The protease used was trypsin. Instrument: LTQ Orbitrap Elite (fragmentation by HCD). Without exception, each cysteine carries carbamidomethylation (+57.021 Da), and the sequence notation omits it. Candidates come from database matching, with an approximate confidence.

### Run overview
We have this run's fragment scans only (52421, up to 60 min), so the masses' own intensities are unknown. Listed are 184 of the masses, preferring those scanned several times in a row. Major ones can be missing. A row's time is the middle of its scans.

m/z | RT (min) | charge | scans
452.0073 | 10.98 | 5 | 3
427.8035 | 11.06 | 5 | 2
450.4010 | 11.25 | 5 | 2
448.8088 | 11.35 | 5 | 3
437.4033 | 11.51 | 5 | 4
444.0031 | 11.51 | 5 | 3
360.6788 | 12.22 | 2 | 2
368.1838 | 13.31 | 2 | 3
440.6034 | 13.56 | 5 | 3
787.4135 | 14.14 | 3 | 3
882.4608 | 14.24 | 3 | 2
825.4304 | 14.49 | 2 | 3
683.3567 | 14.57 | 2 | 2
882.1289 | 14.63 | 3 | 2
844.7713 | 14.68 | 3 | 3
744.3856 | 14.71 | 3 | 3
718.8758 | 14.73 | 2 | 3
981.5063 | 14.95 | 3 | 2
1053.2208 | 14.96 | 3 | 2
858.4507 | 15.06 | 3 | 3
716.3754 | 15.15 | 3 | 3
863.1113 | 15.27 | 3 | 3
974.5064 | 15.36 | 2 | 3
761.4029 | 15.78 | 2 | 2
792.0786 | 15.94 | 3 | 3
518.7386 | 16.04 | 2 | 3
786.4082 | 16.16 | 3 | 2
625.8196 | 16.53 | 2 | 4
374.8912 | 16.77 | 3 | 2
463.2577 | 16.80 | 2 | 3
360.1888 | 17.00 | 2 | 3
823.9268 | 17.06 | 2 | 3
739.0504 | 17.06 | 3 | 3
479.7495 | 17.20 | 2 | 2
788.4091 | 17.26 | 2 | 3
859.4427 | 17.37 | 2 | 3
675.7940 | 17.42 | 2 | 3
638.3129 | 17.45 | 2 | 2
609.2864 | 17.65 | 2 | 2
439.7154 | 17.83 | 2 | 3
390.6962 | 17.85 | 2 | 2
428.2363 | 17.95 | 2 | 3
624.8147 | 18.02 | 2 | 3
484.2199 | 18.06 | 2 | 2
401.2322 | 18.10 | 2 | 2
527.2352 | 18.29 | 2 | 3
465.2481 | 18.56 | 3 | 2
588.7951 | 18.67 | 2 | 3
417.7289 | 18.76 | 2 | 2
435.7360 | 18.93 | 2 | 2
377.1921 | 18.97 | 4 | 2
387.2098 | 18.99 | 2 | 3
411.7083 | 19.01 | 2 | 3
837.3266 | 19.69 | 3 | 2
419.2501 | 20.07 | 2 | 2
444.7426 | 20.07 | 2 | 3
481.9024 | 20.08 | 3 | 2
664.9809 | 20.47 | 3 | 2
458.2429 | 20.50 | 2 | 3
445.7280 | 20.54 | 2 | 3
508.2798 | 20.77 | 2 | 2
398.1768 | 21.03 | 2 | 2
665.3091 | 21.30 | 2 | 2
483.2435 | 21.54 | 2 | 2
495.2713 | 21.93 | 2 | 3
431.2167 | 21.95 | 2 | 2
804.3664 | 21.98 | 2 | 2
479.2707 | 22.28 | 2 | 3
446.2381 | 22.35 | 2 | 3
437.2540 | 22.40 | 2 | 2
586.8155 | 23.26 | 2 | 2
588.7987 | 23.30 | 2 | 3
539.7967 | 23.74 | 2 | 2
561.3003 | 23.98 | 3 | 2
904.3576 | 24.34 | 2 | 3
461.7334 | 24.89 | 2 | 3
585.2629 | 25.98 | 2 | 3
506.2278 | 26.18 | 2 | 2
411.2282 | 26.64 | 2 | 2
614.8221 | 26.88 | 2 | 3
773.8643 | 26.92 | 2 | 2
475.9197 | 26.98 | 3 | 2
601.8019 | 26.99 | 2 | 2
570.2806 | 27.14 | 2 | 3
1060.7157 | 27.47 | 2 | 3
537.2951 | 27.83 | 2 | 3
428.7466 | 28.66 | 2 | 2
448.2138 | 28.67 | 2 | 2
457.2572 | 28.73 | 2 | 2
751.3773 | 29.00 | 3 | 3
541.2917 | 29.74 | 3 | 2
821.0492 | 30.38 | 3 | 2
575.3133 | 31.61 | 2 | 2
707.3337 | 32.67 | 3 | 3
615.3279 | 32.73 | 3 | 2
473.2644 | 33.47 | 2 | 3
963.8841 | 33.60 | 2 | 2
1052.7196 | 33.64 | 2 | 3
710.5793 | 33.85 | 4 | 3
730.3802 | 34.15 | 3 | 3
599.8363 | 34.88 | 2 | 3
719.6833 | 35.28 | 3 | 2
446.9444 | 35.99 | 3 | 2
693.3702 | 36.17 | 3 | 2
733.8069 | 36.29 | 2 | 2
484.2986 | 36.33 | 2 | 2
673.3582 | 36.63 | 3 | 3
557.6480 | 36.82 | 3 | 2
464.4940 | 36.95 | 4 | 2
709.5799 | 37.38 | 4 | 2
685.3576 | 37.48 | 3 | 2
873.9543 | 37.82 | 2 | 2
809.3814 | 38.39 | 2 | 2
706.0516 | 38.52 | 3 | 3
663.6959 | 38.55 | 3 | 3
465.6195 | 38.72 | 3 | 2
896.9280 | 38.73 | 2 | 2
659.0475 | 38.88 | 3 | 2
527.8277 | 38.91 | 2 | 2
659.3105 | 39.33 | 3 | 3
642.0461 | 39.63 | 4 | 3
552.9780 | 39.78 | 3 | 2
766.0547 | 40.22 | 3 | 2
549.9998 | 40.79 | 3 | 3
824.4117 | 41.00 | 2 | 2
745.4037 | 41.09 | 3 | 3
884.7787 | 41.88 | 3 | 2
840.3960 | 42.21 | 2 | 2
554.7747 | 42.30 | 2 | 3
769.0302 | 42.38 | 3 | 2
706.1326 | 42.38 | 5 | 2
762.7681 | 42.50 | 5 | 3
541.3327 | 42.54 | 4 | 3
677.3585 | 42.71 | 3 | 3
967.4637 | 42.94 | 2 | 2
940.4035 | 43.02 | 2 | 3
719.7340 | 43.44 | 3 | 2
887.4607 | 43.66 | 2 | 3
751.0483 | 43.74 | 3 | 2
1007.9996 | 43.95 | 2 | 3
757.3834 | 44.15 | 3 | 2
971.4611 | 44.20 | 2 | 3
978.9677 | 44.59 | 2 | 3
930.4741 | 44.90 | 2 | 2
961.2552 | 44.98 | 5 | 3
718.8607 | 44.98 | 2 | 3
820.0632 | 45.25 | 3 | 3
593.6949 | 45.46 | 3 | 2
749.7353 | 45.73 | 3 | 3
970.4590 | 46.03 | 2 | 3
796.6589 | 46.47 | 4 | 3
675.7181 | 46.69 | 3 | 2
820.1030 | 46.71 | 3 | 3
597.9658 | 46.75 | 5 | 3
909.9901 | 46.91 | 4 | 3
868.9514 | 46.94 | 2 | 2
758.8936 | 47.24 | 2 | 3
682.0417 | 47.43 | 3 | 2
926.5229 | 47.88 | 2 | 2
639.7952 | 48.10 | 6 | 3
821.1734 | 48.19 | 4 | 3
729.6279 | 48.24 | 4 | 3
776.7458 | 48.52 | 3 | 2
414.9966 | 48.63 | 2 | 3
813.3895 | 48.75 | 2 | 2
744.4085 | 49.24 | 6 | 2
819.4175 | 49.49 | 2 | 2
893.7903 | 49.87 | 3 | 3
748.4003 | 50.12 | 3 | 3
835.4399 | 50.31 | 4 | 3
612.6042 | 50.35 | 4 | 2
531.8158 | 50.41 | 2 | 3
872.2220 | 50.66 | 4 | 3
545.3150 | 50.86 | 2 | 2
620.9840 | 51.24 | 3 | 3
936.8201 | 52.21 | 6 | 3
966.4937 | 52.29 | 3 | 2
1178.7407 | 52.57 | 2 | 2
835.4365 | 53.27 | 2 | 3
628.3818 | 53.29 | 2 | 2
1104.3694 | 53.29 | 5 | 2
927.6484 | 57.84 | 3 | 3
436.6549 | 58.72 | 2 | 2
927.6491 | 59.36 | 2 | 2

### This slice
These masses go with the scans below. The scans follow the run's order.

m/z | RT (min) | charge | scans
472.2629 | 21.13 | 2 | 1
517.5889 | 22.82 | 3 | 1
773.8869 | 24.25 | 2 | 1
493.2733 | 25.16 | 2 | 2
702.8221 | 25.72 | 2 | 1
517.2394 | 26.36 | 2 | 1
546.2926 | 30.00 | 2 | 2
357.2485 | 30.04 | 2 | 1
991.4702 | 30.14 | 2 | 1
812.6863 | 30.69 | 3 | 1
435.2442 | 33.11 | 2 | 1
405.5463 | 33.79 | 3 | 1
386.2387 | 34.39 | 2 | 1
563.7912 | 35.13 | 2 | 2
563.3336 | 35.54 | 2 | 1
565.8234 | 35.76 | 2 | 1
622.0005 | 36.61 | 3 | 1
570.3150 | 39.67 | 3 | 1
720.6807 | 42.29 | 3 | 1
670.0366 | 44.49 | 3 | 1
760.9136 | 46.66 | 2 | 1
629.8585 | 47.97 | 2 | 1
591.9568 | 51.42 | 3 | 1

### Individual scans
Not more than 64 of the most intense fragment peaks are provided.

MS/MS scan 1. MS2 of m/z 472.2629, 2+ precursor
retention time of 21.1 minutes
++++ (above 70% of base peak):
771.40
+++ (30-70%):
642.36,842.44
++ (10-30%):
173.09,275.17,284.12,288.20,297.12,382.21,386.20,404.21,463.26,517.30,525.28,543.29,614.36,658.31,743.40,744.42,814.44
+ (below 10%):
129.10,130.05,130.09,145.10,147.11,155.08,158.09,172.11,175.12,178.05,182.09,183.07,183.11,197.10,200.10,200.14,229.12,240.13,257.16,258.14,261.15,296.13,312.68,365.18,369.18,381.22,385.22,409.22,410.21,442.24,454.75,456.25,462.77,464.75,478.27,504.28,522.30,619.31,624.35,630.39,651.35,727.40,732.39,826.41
Best match: QANIIEQK - secure
Identified fragments: 463.26 [precursor-H2O++]; 517.30 [y4]; 297.12 [b3-NH3]; 386.20 [y3-H2O]; 744.42 [y6]; 275.17 [y2]; 404.21 [y3]; 651.35 [b6-H2O]; 147.11 [y1]; 258.14 [y2-NH3]; 129.10 [y1-H2O]; 172.11 [a2]; 409.22 [b4-H2O]; 257.16 [y2-H2O]; 522.30 [b5-H2O]; 183.07 [b2-NH3]; 200.10 [b2]; 410.21 [b4-NH3]; 130.09 [y1-NH3]; 182.09 [b2-H2O]; 727.40 [y6-NH3]; 296.13 [b3-H2O]; 630.39 [y5]
Looks chimeric with: GRLDSELR, charge 2, m/z 473.26; its peaks: 175.12 [y1]; 288.20 [y2]; 442.24 [b4]; 504.28 [y4]; 619.31 [y5]; 658.31 [b6]; 732.39 [y6]; 771.40 [b7]

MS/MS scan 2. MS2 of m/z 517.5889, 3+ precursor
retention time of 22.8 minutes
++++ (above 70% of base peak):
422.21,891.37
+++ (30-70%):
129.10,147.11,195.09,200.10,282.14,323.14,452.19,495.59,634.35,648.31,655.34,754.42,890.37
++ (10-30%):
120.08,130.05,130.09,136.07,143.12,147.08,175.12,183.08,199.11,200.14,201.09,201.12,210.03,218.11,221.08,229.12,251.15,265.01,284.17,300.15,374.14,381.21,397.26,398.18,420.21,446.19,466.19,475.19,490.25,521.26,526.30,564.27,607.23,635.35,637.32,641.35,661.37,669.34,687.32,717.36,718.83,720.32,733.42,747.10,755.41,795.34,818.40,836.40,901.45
Best match: GHQVPEM[Oxidation]VEELHK via the M+2 peak - secure
Identified fragments: 422.21 [b4]; 655.34 [y5]; 129.10 [y1-H2O]; 195.09 [b2]; 495.59 [precursor-CH4SO+++]; 754.42 [y6]; 323.14 [b3]; 648.31 [b6]; 147.11 [y1]; 398.18 [b7++]; 374.14 [int(PEM[Oxidation])]; 284.17 [y2]; 564.27 [y9++]; 526.30 [y4]; 130.09 [y1-NH3]; 795.34 [b7]; 901.45 [y7]; 637.32 [y5-H2O]; 397.26 [y3]

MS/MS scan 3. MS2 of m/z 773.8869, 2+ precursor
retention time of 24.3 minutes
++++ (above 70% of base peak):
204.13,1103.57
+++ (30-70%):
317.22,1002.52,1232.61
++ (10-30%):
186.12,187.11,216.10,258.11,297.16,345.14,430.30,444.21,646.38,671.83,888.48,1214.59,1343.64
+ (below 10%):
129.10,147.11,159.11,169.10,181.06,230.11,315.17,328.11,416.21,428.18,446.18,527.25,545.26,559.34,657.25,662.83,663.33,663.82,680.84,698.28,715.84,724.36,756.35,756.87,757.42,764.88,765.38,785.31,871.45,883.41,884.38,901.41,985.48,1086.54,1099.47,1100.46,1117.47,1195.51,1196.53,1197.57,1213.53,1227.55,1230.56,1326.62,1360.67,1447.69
Best match: VSQETNNQSELIGK - secure
Identified fragments: 204.13 [y2]; 1103.57 [y10]; 1232.61 [y11]; 1002.52 [y9]; 317.22 [y3]; 646.38 [y6]; 671.83 [y12-H2O++]; 888.48 [y8]; 430.30 [y4]; 216.10 [int(SQ)]; 297.16 [b3-H2O]; 345.14 [int(SQE)]; 444.21 [b4]; 258.11 [int(QE)]; 1214.59 [y11-H2O]; 186.12 [y2-H2O]; 187.11 [b2]; 1343.64 [b12]; 559.34 [y5]; 129.10 [y1-H2O]; 159.11 [a2]; 147.11 [y1]; 1086.54 [y10-NH3]; 765.38 [precursor-NH3++]; 680.84 [y12++]; 315.17 [b3]; 1360.67 [y12]; 1230.56 [b11]; 1447.69 [y13]; 1213.53 [b11-NH3]; 1326.62 [b12-NH3]; 715.84 [y13-NH3++]; 724.36 [y13++]; 901.41 [b8]; 527.25 [b5-H2O]; 764.88 [precursor-H2O++]; 1117.47 [b10]; 446.18 [int(SQET)]; 545.26 [b5]; 230.11 [int(QE-CO)]; 416.21 [a4]; 169.10 [b2-H2O]; 1099.47 [b10-H2O]; 871.45 [y8-NH3]

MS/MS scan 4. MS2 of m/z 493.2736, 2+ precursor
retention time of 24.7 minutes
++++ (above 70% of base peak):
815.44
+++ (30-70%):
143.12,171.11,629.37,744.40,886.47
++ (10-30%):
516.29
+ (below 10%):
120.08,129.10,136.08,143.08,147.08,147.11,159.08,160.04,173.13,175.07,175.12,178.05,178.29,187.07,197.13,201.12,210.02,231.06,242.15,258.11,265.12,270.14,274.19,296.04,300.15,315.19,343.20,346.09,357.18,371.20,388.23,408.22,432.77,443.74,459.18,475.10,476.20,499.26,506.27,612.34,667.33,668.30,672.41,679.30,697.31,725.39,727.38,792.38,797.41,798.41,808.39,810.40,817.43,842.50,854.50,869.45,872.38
Best match: VAADLQNVR - secure
Identified fragments: 815.44 [y7]; 886.47 [y8]; 744.40 [y6]; 171.11 [b2]; 143.12 [a2]; 629.37 [y5]; 516.29 [y4]; 388.23 [y3]; 175.12 [y1]; 258.11 [int(AAD)]; 357.18 [b4]; 242.15 [b3]; 315.19 [y5++]; 499.26 [y4-NH3]; 274.19 [y2]; 798.41 [y7-NH3]; 143.08 [int(AA)]; 187.07 [int(AD)]; 408.22 [y7++]; 727.38 [y6-NH3]; 300.15 [int(ADL)]; 443.74 [y8++]; 159.08 [int(AD-CO)]; 869.45 [y8-NH3]; 612.34 [y5-NH3]

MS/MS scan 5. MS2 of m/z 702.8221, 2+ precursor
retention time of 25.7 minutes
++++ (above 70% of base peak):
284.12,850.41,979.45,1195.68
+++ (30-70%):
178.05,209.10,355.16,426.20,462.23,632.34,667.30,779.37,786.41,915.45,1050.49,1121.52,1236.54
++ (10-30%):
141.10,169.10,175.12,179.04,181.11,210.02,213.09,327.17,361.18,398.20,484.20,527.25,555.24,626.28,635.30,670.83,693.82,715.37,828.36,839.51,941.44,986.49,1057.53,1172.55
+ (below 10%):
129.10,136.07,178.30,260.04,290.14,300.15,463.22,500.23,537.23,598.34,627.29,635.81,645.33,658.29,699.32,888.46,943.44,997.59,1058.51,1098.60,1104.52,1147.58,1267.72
Best match: APDAAEAM[Oxidation]GITADR - secure
Identified fragments: 979.45 [y9]; 284.12 [b3]; 850.41 [y8]; 1050.49 [y10]; 355.16 [b4]; 632.34 [y6]; 1236.54 [y12]; 915.45 [y9-CH4SO]; 667.30 [y13++]; 779.37 [y7]; 462.23 [y4]; 1121.52 [y11]; 426.20 [b5]; 786.41 [y8-CH4SO]; 555.24 [b6]; 213.09 [int(PD)]; 175.12 [y1]; 986.49 [y10-CH4SO]; 398.20 [a5]; 1172.55 [y12-CH4SO]; 670.83 [precursor-CH4SO++]; 141.10 [a2]; 693.82 [precursor-H2O++]; 327.17 [a4]; 635.30 [y13-CH4SO++]; 715.37 [y7-CH4SO]; 1057.53 [y11-CH4SO]; 169.10 [b2]; 527.25 [a6]; 626.28 [b7]; 361.18 [y3]; 484.20 [int(PDAAE)]; 290.14 [y2]; 537.23 [b6-H2O]; 658.29 [y13-H2O++]

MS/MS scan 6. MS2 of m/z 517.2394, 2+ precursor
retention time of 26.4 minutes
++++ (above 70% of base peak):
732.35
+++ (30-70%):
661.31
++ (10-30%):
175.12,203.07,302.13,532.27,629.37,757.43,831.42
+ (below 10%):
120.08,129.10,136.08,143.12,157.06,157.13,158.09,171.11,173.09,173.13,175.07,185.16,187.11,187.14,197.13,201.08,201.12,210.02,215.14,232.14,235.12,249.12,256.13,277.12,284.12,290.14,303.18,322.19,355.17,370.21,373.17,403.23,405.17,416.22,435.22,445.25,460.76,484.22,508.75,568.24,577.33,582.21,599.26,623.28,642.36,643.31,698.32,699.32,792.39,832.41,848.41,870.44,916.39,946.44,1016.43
Best match: SDVAEELDR - probable
Identified fragments: 732.35 [y6]; 661.31 [y5]; 831.42 [y7]; 302.13 [b3]; 532.27 [y4]; 203.07 [b2]; 175.12 [y1]; 403.23 [y3]; 175.07 [a2]; 143.12 [int(VA-CO)]; 171.11 [int(VA)]; 643.31 [y5-H2O]; 946.44 [y8]; 373.17 [b4]; 290.14 [y2]; 158.09 [y1-NH3]; 355.17 [b4-H2O]; 201.08 [int(AE)]; 173.09 [int(AE-CO)]; 416.22 [y7++]; 284.12 [b3-H2O]

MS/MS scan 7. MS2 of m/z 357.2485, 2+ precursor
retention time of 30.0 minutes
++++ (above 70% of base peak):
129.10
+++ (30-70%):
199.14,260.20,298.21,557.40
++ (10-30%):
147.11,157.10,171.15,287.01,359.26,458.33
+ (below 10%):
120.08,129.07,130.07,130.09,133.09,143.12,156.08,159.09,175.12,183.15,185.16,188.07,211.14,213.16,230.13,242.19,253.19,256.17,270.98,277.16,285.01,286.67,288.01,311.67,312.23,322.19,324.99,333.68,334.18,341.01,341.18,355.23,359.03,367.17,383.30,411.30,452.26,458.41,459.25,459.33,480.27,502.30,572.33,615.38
Best match: GVVVVIK - secure
Identified fragments: 129.10 [a2]; 199.14 [int(VV)]; 260.20 [y2]; 557.40 [y5]; 298.21 [int(VVV)]; 359.26 [y3]; 458.33 [y4]; 147.11 [y1]; 171.15 [int(VV-CO)]; 157.10 [b2]; 185.16 [int(VI-CO)]; 130.09 [y1-NH3]; 256.17 [b3]; 242.19 [y2-H2O]; 312.23 [int(VVI)]; 213.16 [int(VI)]; 411.30 [int(VVVI)]; 355.23 [b4]

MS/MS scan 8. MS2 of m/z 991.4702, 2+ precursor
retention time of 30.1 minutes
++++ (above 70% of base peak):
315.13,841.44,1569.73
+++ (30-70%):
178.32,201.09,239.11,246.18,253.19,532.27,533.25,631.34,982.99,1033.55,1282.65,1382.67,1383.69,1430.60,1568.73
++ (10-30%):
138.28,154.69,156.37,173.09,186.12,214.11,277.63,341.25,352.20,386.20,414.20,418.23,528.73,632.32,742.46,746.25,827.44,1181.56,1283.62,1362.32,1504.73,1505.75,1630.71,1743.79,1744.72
Best match: AENVGETTM[Oxidation]STTLVNGDVK - secure
Identified fragments: 315.13 [b3]; 1569.73 [y15 iso1]; 201.09 [b2]; 1568.73 [y15]; 631.34 [y6]; 532.27 [y5]; 1033.55 [y10]; 1382.67 [y13]; 246.18 [y2]; 386.20 [a4]; 418.23 [y4]; 414.20 [b4]; 173.09 [a2]; 1505.75 [y15-CH4SO iso1]; 1504.73 [y15-CH4SO]

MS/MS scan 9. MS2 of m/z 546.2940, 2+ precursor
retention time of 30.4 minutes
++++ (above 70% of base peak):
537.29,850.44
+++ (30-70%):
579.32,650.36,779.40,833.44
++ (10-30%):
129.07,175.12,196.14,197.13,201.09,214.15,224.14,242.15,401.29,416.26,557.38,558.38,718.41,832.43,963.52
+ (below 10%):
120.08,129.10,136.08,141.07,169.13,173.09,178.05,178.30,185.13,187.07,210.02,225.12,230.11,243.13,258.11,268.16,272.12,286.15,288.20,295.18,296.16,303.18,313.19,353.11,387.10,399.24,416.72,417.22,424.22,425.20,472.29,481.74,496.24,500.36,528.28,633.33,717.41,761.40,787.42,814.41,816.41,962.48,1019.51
Best match: QLAEAYLQR - secure
Identified fragments: 850.44 [y7]; 537.29 [precursor-H2O++]; 650.36 [y5]; 779.40 [y6]; 579.32 [y4]; 214.15 [a2]; 175.12 [y1]; 201.09 [int(AE)]; 416.26 [y3]; 832.43 [y7-H2O]; 224.14 [b2-H2O]; 963.52 [y8]; 242.15 [b2]; 761.40 [y6-H2O]; 296.16 [b3-NH3]; 303.18 [y2]; 425.20 [b4-NH3]; 272.12 [int(AEA)]; 496.24 [b5-NH3]; 313.19 [b3]; 136.08 [imm. Y]; 173.09 [int(AE-CO)]; 295.18 [b3-H2O]; 286.15 [y2-NH3]; 424.22 [b4-H2O]; 225.12 [b2-NH3]; 399.24 [y3-NH3]; 416.72 [y7-H2O++]; 185.13 [int(LA)]; 633.33 [y5-NH3]

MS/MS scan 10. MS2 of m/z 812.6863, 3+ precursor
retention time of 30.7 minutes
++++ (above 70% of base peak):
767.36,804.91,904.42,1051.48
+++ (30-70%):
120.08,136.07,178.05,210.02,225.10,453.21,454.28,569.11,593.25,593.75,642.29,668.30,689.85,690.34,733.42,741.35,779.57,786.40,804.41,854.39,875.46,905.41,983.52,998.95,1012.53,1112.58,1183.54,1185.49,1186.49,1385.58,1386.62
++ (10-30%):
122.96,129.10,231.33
Best match: RPPDSDVSSEDAEFYDGDHGLK - probable
Identified fragments: 1051.48 [y9]; 904.42 [y8]; 767.36 [b7]; 741.35 [y7]; 854.39 [b8]; 1186.49 [b11 iso1]; 454.28 [y4]; 1185.49 [b11]; 668.30 [b6]; 120.08 [imm. F]; 593.75 [b11++ iso1]; 593.25 [b11++]; 1385.58 [b13]; 136.07 [imm. Y]; 129.10 [y1-H2O]

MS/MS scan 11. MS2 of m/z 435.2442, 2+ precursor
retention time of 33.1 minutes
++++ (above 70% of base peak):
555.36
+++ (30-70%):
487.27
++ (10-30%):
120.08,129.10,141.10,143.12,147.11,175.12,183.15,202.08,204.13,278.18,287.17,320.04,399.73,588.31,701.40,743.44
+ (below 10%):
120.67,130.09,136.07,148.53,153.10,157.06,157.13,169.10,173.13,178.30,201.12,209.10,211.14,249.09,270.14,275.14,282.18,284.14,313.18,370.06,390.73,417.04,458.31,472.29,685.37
Best match: APLTPWGK - probable
Identified fragments: 487.27 [y4]; 588.31 [y5]; 399.73 [y7++]; 701.40 [y6]; 141.10 [a2]; 129.10 [y1-H2O]; 147.11 [y1]; 204.13 [y2]; 169.10 [b2]; 390.73 [y7-H2O++]; 282.18 [b3]; 130.09 [y1-NH3]

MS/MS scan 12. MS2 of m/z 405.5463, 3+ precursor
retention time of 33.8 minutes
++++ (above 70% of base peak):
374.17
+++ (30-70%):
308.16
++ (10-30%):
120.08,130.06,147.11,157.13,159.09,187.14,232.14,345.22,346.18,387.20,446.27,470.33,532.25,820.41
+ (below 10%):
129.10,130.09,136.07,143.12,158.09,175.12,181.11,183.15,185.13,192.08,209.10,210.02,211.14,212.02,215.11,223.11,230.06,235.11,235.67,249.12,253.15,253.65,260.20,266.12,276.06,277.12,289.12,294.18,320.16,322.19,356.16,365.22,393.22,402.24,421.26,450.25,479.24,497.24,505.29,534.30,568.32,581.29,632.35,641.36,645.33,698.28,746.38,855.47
Best match: AIAHGMWTLGR via the M+2 peak - probable
Identified fragments: 446.27 [y4]; 345.22 [y3]; 820.41 [y7]; 157.13 [a2]; 159.09 [imm. W]; 232.14 [y2]; 175.12 [y1]; 581.29 [b6]; 632.35 [y5]; 215.11 [y2-NH3]; 450.25 [b5]; 266.12 [int(AHG)]; 479.24 [y8++]; 393.22 [b4]; 158.09 [y1-NH3]; 185.13 [b2]; 322.19 [int(IAH)]

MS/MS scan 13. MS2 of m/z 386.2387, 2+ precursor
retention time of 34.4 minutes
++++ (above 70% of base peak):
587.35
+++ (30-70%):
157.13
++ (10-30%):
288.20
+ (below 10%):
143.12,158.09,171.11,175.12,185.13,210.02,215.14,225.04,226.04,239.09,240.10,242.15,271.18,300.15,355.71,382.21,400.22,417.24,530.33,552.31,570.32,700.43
Best match: ALGLELR - probable
Identified fragments: 587.35 [y5]; 157.13 [a2]; 288.20 [y2]; 417.24 [y3]; 175.12 [y1]; 185.13 [b2]; 530.33 [y4]; 143.12 [int(LG-CO)]; 300.15 [int(GLE)]; 700.43 [y6]; 271.18 [y2-NH3]; 242.15 [b3]; 171.11 [int(LG)]; 158.09 [y1-NH3]; 570.32 [y5-NH3]; 400.22 [y3-NH3]

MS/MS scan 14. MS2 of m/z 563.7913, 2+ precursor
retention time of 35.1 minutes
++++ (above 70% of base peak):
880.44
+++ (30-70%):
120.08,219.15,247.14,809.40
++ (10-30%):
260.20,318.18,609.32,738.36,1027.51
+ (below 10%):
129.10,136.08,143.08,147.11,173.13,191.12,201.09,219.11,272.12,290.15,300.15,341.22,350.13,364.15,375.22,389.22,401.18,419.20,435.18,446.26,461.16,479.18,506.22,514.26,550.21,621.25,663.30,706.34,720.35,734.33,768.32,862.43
Best match: VFAAEYADLK - secure
Identified fragments: 880.44 [y8]; 219.15 [a2]; 809.40 [y7]; 120.08 [imm. F]; 247.14 [b2]; 1027.51 [y9]; 738.36 [y6]; 609.32 [y5]; 318.18 [b3]; 260.20 [y2]; 446.26 [y4]; 375.22 [y3]; 191.12 [int(FA-CO)]; 219.11 [int(FA)]; 350.13 [int(YAD)]; 720.35 [y6-H2O]; 147.11 [y1]; 290.15 [int(FAA)]; 272.12 [int(AAE)]; 129.10 [y1-H2O]; 479.18 [int(EYAD)]; 143.08 [int(AA)]; 514.26 [y9++]; 136.08 [imm. Y]; 862.43 [y8-H2O]; 364.15 [int(AEY)]; 389.22 [b4]; 201.09 [int(AE)]; 300.15 [int(ADL)]

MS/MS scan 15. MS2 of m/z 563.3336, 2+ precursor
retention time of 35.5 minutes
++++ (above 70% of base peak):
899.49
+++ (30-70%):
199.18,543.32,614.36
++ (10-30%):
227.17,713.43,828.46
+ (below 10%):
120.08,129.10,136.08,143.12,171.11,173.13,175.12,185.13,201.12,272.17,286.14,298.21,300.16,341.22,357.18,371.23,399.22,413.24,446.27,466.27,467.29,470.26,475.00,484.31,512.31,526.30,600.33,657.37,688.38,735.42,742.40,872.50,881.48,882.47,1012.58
Best match: LIADVAPSAIR - secure
Identified fragments: 899.49 [y9]; 199.18 [a2]; 614.36 [y6]; 543.32 [y5]; 828.46 [y8]; 227.17 [b2]; 713.43 [y7]; 413.24 [b4]; 286.14 [int(ADV)]; 399.22 [int(IADV)]; 298.21 [b3]; 357.18 [int(ADVA)]; 300.16 [int(IAD)]; 1012.58 [y10]; 175.12 [y1]; 484.31 [a5]; 526.30 [y5-NH3]; 512.31 [b5]; 143.12 [int(VA-CO)]; 272.17 [y5++]; 882.47 [y9-NH3]; 881.48 [y9-H2O]; 185.13 [int(IA)]; 171.11 [int(VA)]; 446.27 [y4]

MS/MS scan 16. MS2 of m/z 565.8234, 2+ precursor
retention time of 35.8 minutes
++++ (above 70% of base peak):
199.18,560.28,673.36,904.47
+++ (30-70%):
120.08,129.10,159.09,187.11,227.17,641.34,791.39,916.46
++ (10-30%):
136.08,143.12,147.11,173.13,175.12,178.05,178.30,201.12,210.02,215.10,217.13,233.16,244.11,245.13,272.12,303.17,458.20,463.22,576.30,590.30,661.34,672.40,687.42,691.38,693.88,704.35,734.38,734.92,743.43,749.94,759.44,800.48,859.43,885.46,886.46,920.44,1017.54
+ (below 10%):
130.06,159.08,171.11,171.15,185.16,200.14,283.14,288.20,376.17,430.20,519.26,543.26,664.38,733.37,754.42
Best match: LILSQLGSDGK - secure
Identified fragments: 904.47 [y9]; 199.18 [a2]; 187.11 [y2-NH3]; 791.39 [y8]; 129.10 [y1-H2O]; 227.17 [b2]; 886.46 [y9-H2O]; 463.22 [y5]; 576.30 [y6]; 1017.54 [y10]; 704.35 [y7]; 147.11 [y1]

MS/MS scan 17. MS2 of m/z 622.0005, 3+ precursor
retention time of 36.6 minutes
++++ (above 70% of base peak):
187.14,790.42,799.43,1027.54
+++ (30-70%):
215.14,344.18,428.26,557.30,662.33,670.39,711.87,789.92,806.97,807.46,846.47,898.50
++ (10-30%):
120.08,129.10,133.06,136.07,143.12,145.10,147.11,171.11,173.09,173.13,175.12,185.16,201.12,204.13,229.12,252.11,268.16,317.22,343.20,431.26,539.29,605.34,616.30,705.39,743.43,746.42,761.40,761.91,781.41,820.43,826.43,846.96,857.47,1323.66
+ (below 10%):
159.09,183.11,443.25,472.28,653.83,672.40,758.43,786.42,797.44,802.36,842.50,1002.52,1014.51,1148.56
Best match: ATIGVVGNEEHNLVNIGK - secure
Identified fragments: 790.42 [y15++ iso1]; 789.92 [y15++]; 711.87 [y13++]; 662.33 [y12++]; 846.47 [y16++]; 129.10 [y1-H2O]; 204.13 [y2]; 761.91 [y14++ iso1]; 173.09 [b2]; 781.41 [y15-NH3++]; 431.26 [y4]; 268.16 [b3-H2O]; 761.40 [y14++]; 147.11 [y1]; 343.20 [b4]; 145.10 [a2]; 1323.66 [y12]; 317.22 [y3]; 653.83 [y12-NH3++]

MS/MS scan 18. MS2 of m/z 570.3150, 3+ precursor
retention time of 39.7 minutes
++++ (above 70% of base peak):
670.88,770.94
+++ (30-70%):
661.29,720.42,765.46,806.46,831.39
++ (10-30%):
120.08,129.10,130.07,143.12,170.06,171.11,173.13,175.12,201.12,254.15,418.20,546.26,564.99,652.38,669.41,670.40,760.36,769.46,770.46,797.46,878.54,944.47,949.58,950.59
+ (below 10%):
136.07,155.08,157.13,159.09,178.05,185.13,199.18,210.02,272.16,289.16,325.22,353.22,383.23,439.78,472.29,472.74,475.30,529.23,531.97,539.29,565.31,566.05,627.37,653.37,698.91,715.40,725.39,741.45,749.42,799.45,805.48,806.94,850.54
Best match: AVRPDLLLAVDQEGGR - secure
Identified fragments: 765.46 [b7]; 661.29 [y6]; 831.39 [y8]; 760.36 [y7]; 949.58 [b9]; 652.38 [b6]; 878.54 [b8]; 143.12 [a2]; 171.11 [b2]; 546.26 [y5]; 418.20 [y4]; 944.47 [y9]; 175.12 [y1]; 289.16 [y3]; 539.29 [b5]; 439.78 [b8++]; 383.23 [b7++]; 529.23 [y5-NH3]; 472.74 [y9++]; 475.30 [b9++]; 850.54 [a8]

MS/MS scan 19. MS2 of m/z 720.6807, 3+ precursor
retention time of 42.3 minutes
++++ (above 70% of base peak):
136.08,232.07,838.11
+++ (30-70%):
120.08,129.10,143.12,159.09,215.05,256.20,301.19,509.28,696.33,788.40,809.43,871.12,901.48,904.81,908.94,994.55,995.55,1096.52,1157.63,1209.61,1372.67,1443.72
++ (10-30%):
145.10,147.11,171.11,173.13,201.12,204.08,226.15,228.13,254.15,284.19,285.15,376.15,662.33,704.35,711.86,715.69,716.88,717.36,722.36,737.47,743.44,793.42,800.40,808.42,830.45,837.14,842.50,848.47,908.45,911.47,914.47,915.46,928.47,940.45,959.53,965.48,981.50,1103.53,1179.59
Best match: ACIDTGVAYLDTAIHEEPGK - secure
Identified fragments: 232.07 [b2]; 136.08 [imm. Y]; 1443.72 [y13]; 1372.67 [y12]; 1209.61 [y11]; 129.10 [y1-H2O]; 1096.52 [y10]; 301.19 [y3]; 696.33 [y6]; 809.43 [y7]; 228.13 [int(GVA)]; 800.40 [y15++]; 981.50 [y9]; 722.36 [y13++]; 204.08 [a2]; 908.45 [y17++]; 147.11 [y1]

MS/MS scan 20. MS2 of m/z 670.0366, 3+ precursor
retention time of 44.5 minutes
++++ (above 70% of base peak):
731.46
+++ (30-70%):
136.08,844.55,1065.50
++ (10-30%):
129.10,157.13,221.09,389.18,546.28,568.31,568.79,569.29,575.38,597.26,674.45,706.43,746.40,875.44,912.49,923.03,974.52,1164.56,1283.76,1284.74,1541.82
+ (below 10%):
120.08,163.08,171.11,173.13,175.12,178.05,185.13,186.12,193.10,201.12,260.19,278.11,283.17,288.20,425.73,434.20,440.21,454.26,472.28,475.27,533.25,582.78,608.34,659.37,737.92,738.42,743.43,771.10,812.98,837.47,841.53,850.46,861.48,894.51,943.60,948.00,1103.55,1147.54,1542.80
Best match: IAPGKPVEIEVESLEELR - secure
Identified fragments: 875.44 [y7]; 746.40 [y6]; 912.49 [y16++]; 974.52 [y8]; 157.13 [a2]; 546.28 [y4]; 1541.82 [y13]; 185.13 [b2]; 659.37 [y5]; 1103.55 [y9]; 288.20 [y2]; 175.12 [y1]; 948.00 [y17++]

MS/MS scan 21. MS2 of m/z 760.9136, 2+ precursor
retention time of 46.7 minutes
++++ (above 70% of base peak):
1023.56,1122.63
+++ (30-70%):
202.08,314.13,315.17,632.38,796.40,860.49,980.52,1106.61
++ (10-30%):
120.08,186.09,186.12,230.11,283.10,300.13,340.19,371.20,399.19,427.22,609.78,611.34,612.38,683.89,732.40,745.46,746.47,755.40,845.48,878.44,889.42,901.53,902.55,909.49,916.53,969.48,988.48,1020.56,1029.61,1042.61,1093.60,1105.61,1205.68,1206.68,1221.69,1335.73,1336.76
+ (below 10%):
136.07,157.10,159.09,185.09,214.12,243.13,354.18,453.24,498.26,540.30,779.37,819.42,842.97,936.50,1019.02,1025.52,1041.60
Best match: GQNVVYTFPLGIGR - secure
Identified fragments: 1023.56 [y9]; 1122.63 [y10]; 860.49 [y8]; 612.38 [y6]; 300.13 [b3]; 732.40 [y13++]; 399.19 [b4]; 1105.61 [y10-NH3]; 186.09 [b2]; 371.20 [a4]; 611.34 [y11++]; 1335.73 [y12]; 988.48 [b9-H2O]; 120.08 [imm. F]; 1221.69 [y11]; 283.10 [b3-NH3]; 498.26 [b5]; 136.07 [imm. Y]

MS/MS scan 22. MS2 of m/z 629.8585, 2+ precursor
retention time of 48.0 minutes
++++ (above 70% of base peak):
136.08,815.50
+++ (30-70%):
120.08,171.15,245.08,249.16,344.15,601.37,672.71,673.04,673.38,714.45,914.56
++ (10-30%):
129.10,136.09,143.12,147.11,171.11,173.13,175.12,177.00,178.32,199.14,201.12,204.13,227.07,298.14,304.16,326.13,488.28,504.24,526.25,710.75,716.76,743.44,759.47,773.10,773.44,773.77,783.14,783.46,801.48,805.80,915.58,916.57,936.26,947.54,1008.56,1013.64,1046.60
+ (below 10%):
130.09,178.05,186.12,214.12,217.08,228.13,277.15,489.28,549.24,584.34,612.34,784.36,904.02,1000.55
Best match: EDVVTILNNLK via the M+1 peak - secure
Identified fragments: 815.50 [y7]; 245.08 [b2]; 914.56 [y8]; 601.37 [y5]; 344.15 [b3]; 714.45 [y6]; 129.10 [y1-H2O]; 488.28 [y4]; 326.13 [b3-H2O]; 147.11 [y1]; 526.25 [b5-H2O]; 227.07 [b2-H2O]; 1013.64 [y9]; 584.34 [y5-NH3]; 217.08 [a2]; 130.09 [y1-NH3]

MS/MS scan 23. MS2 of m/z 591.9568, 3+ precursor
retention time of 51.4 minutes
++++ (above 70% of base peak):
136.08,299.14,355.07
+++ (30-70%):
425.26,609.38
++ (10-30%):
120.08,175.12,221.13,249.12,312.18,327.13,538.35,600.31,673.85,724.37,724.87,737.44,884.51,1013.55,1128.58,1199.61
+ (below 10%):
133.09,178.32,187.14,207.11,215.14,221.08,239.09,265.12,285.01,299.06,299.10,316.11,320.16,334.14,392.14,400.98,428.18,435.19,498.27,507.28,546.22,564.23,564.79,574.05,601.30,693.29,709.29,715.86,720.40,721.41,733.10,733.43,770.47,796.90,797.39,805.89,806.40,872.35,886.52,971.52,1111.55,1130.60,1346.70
Best match: YYTFADEFQAILHR - secure
Identified fragments: 136.08 [imm. Y]; 299.14 [a2]; 609.38 [y5]; 425.26 [y3]; 221.13 [int(TF-CO)]; 1199.61 [y10]; 884.51 [y7]; 724.87 [y12++ iso1]; 737.44 [y6]; 1128.58 [y9]; 538.35 [y4]; 120.08 [imm. F]; 724.37 [y12++]; 673.85 [y11++]; 600.31 [y10++]; 249.12 [int(TF)]; 327.13 [b2]; 312.18 [y2]; 175.12 [y1]; 1013.55 [y8]; 564.79 [y9++]; 872.35 [b7-H2O]; 320.16 [int(TFA)]; 797.39 [y13-NH3++]; 796.90 [y13-H2O++]; 334.14 [int(FAD)]; 316.11 [int(ADE)]; 715.86 [y12-NH3++]; 720.40 [y6-NH3]; 1111.55 [y9-NH3]; 507.28 [y8++]; 428.18 [b3]; 498.27 [y8-H2O++]; 805.89 [y13++]; 1346.70 [y11]; 265.12 [int(YT)]

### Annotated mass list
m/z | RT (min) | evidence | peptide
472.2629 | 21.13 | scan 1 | QANIIEQK
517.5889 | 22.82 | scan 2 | GHQVPEM[Oxidation]VEELHK via the M+2 peak
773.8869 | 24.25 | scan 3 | VSQETNNQSELIGK
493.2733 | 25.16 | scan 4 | VAADLQNVR
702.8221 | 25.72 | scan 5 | APDAAEAM[Oxidation]GITADR
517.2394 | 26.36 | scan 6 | SDVAEELDR
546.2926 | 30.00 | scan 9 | QLAEAYLQR
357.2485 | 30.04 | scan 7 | GVVVVIK
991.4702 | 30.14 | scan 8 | AENVGETTM[Oxidation]STTLVNGDVK
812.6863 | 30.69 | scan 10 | RPPDSDVSSEDAEFYDGDHGLK
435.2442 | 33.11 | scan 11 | APLTPWGK
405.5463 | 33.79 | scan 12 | AIAHGMWTLGR via the M+2 peak
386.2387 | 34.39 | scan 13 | ALGLELR
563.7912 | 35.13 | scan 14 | VFAAEYADLK
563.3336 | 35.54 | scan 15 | LIADVAPSAIR
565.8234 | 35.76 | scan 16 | LILSQLGSDGK
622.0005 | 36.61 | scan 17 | ATIGVVGNEEHNLVNIGK
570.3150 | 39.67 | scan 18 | AVRPDLLLAVDQEGGR
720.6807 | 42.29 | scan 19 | ACIDTGVAYLDTAIHEEPGK
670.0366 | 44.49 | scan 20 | IAPGKPVEIEVESLEELR
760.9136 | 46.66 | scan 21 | GQNVVYTFPLGIGR
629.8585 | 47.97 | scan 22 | EDVVTILNNLK via the M+1 peak
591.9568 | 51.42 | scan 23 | YYTFADEFQAILHR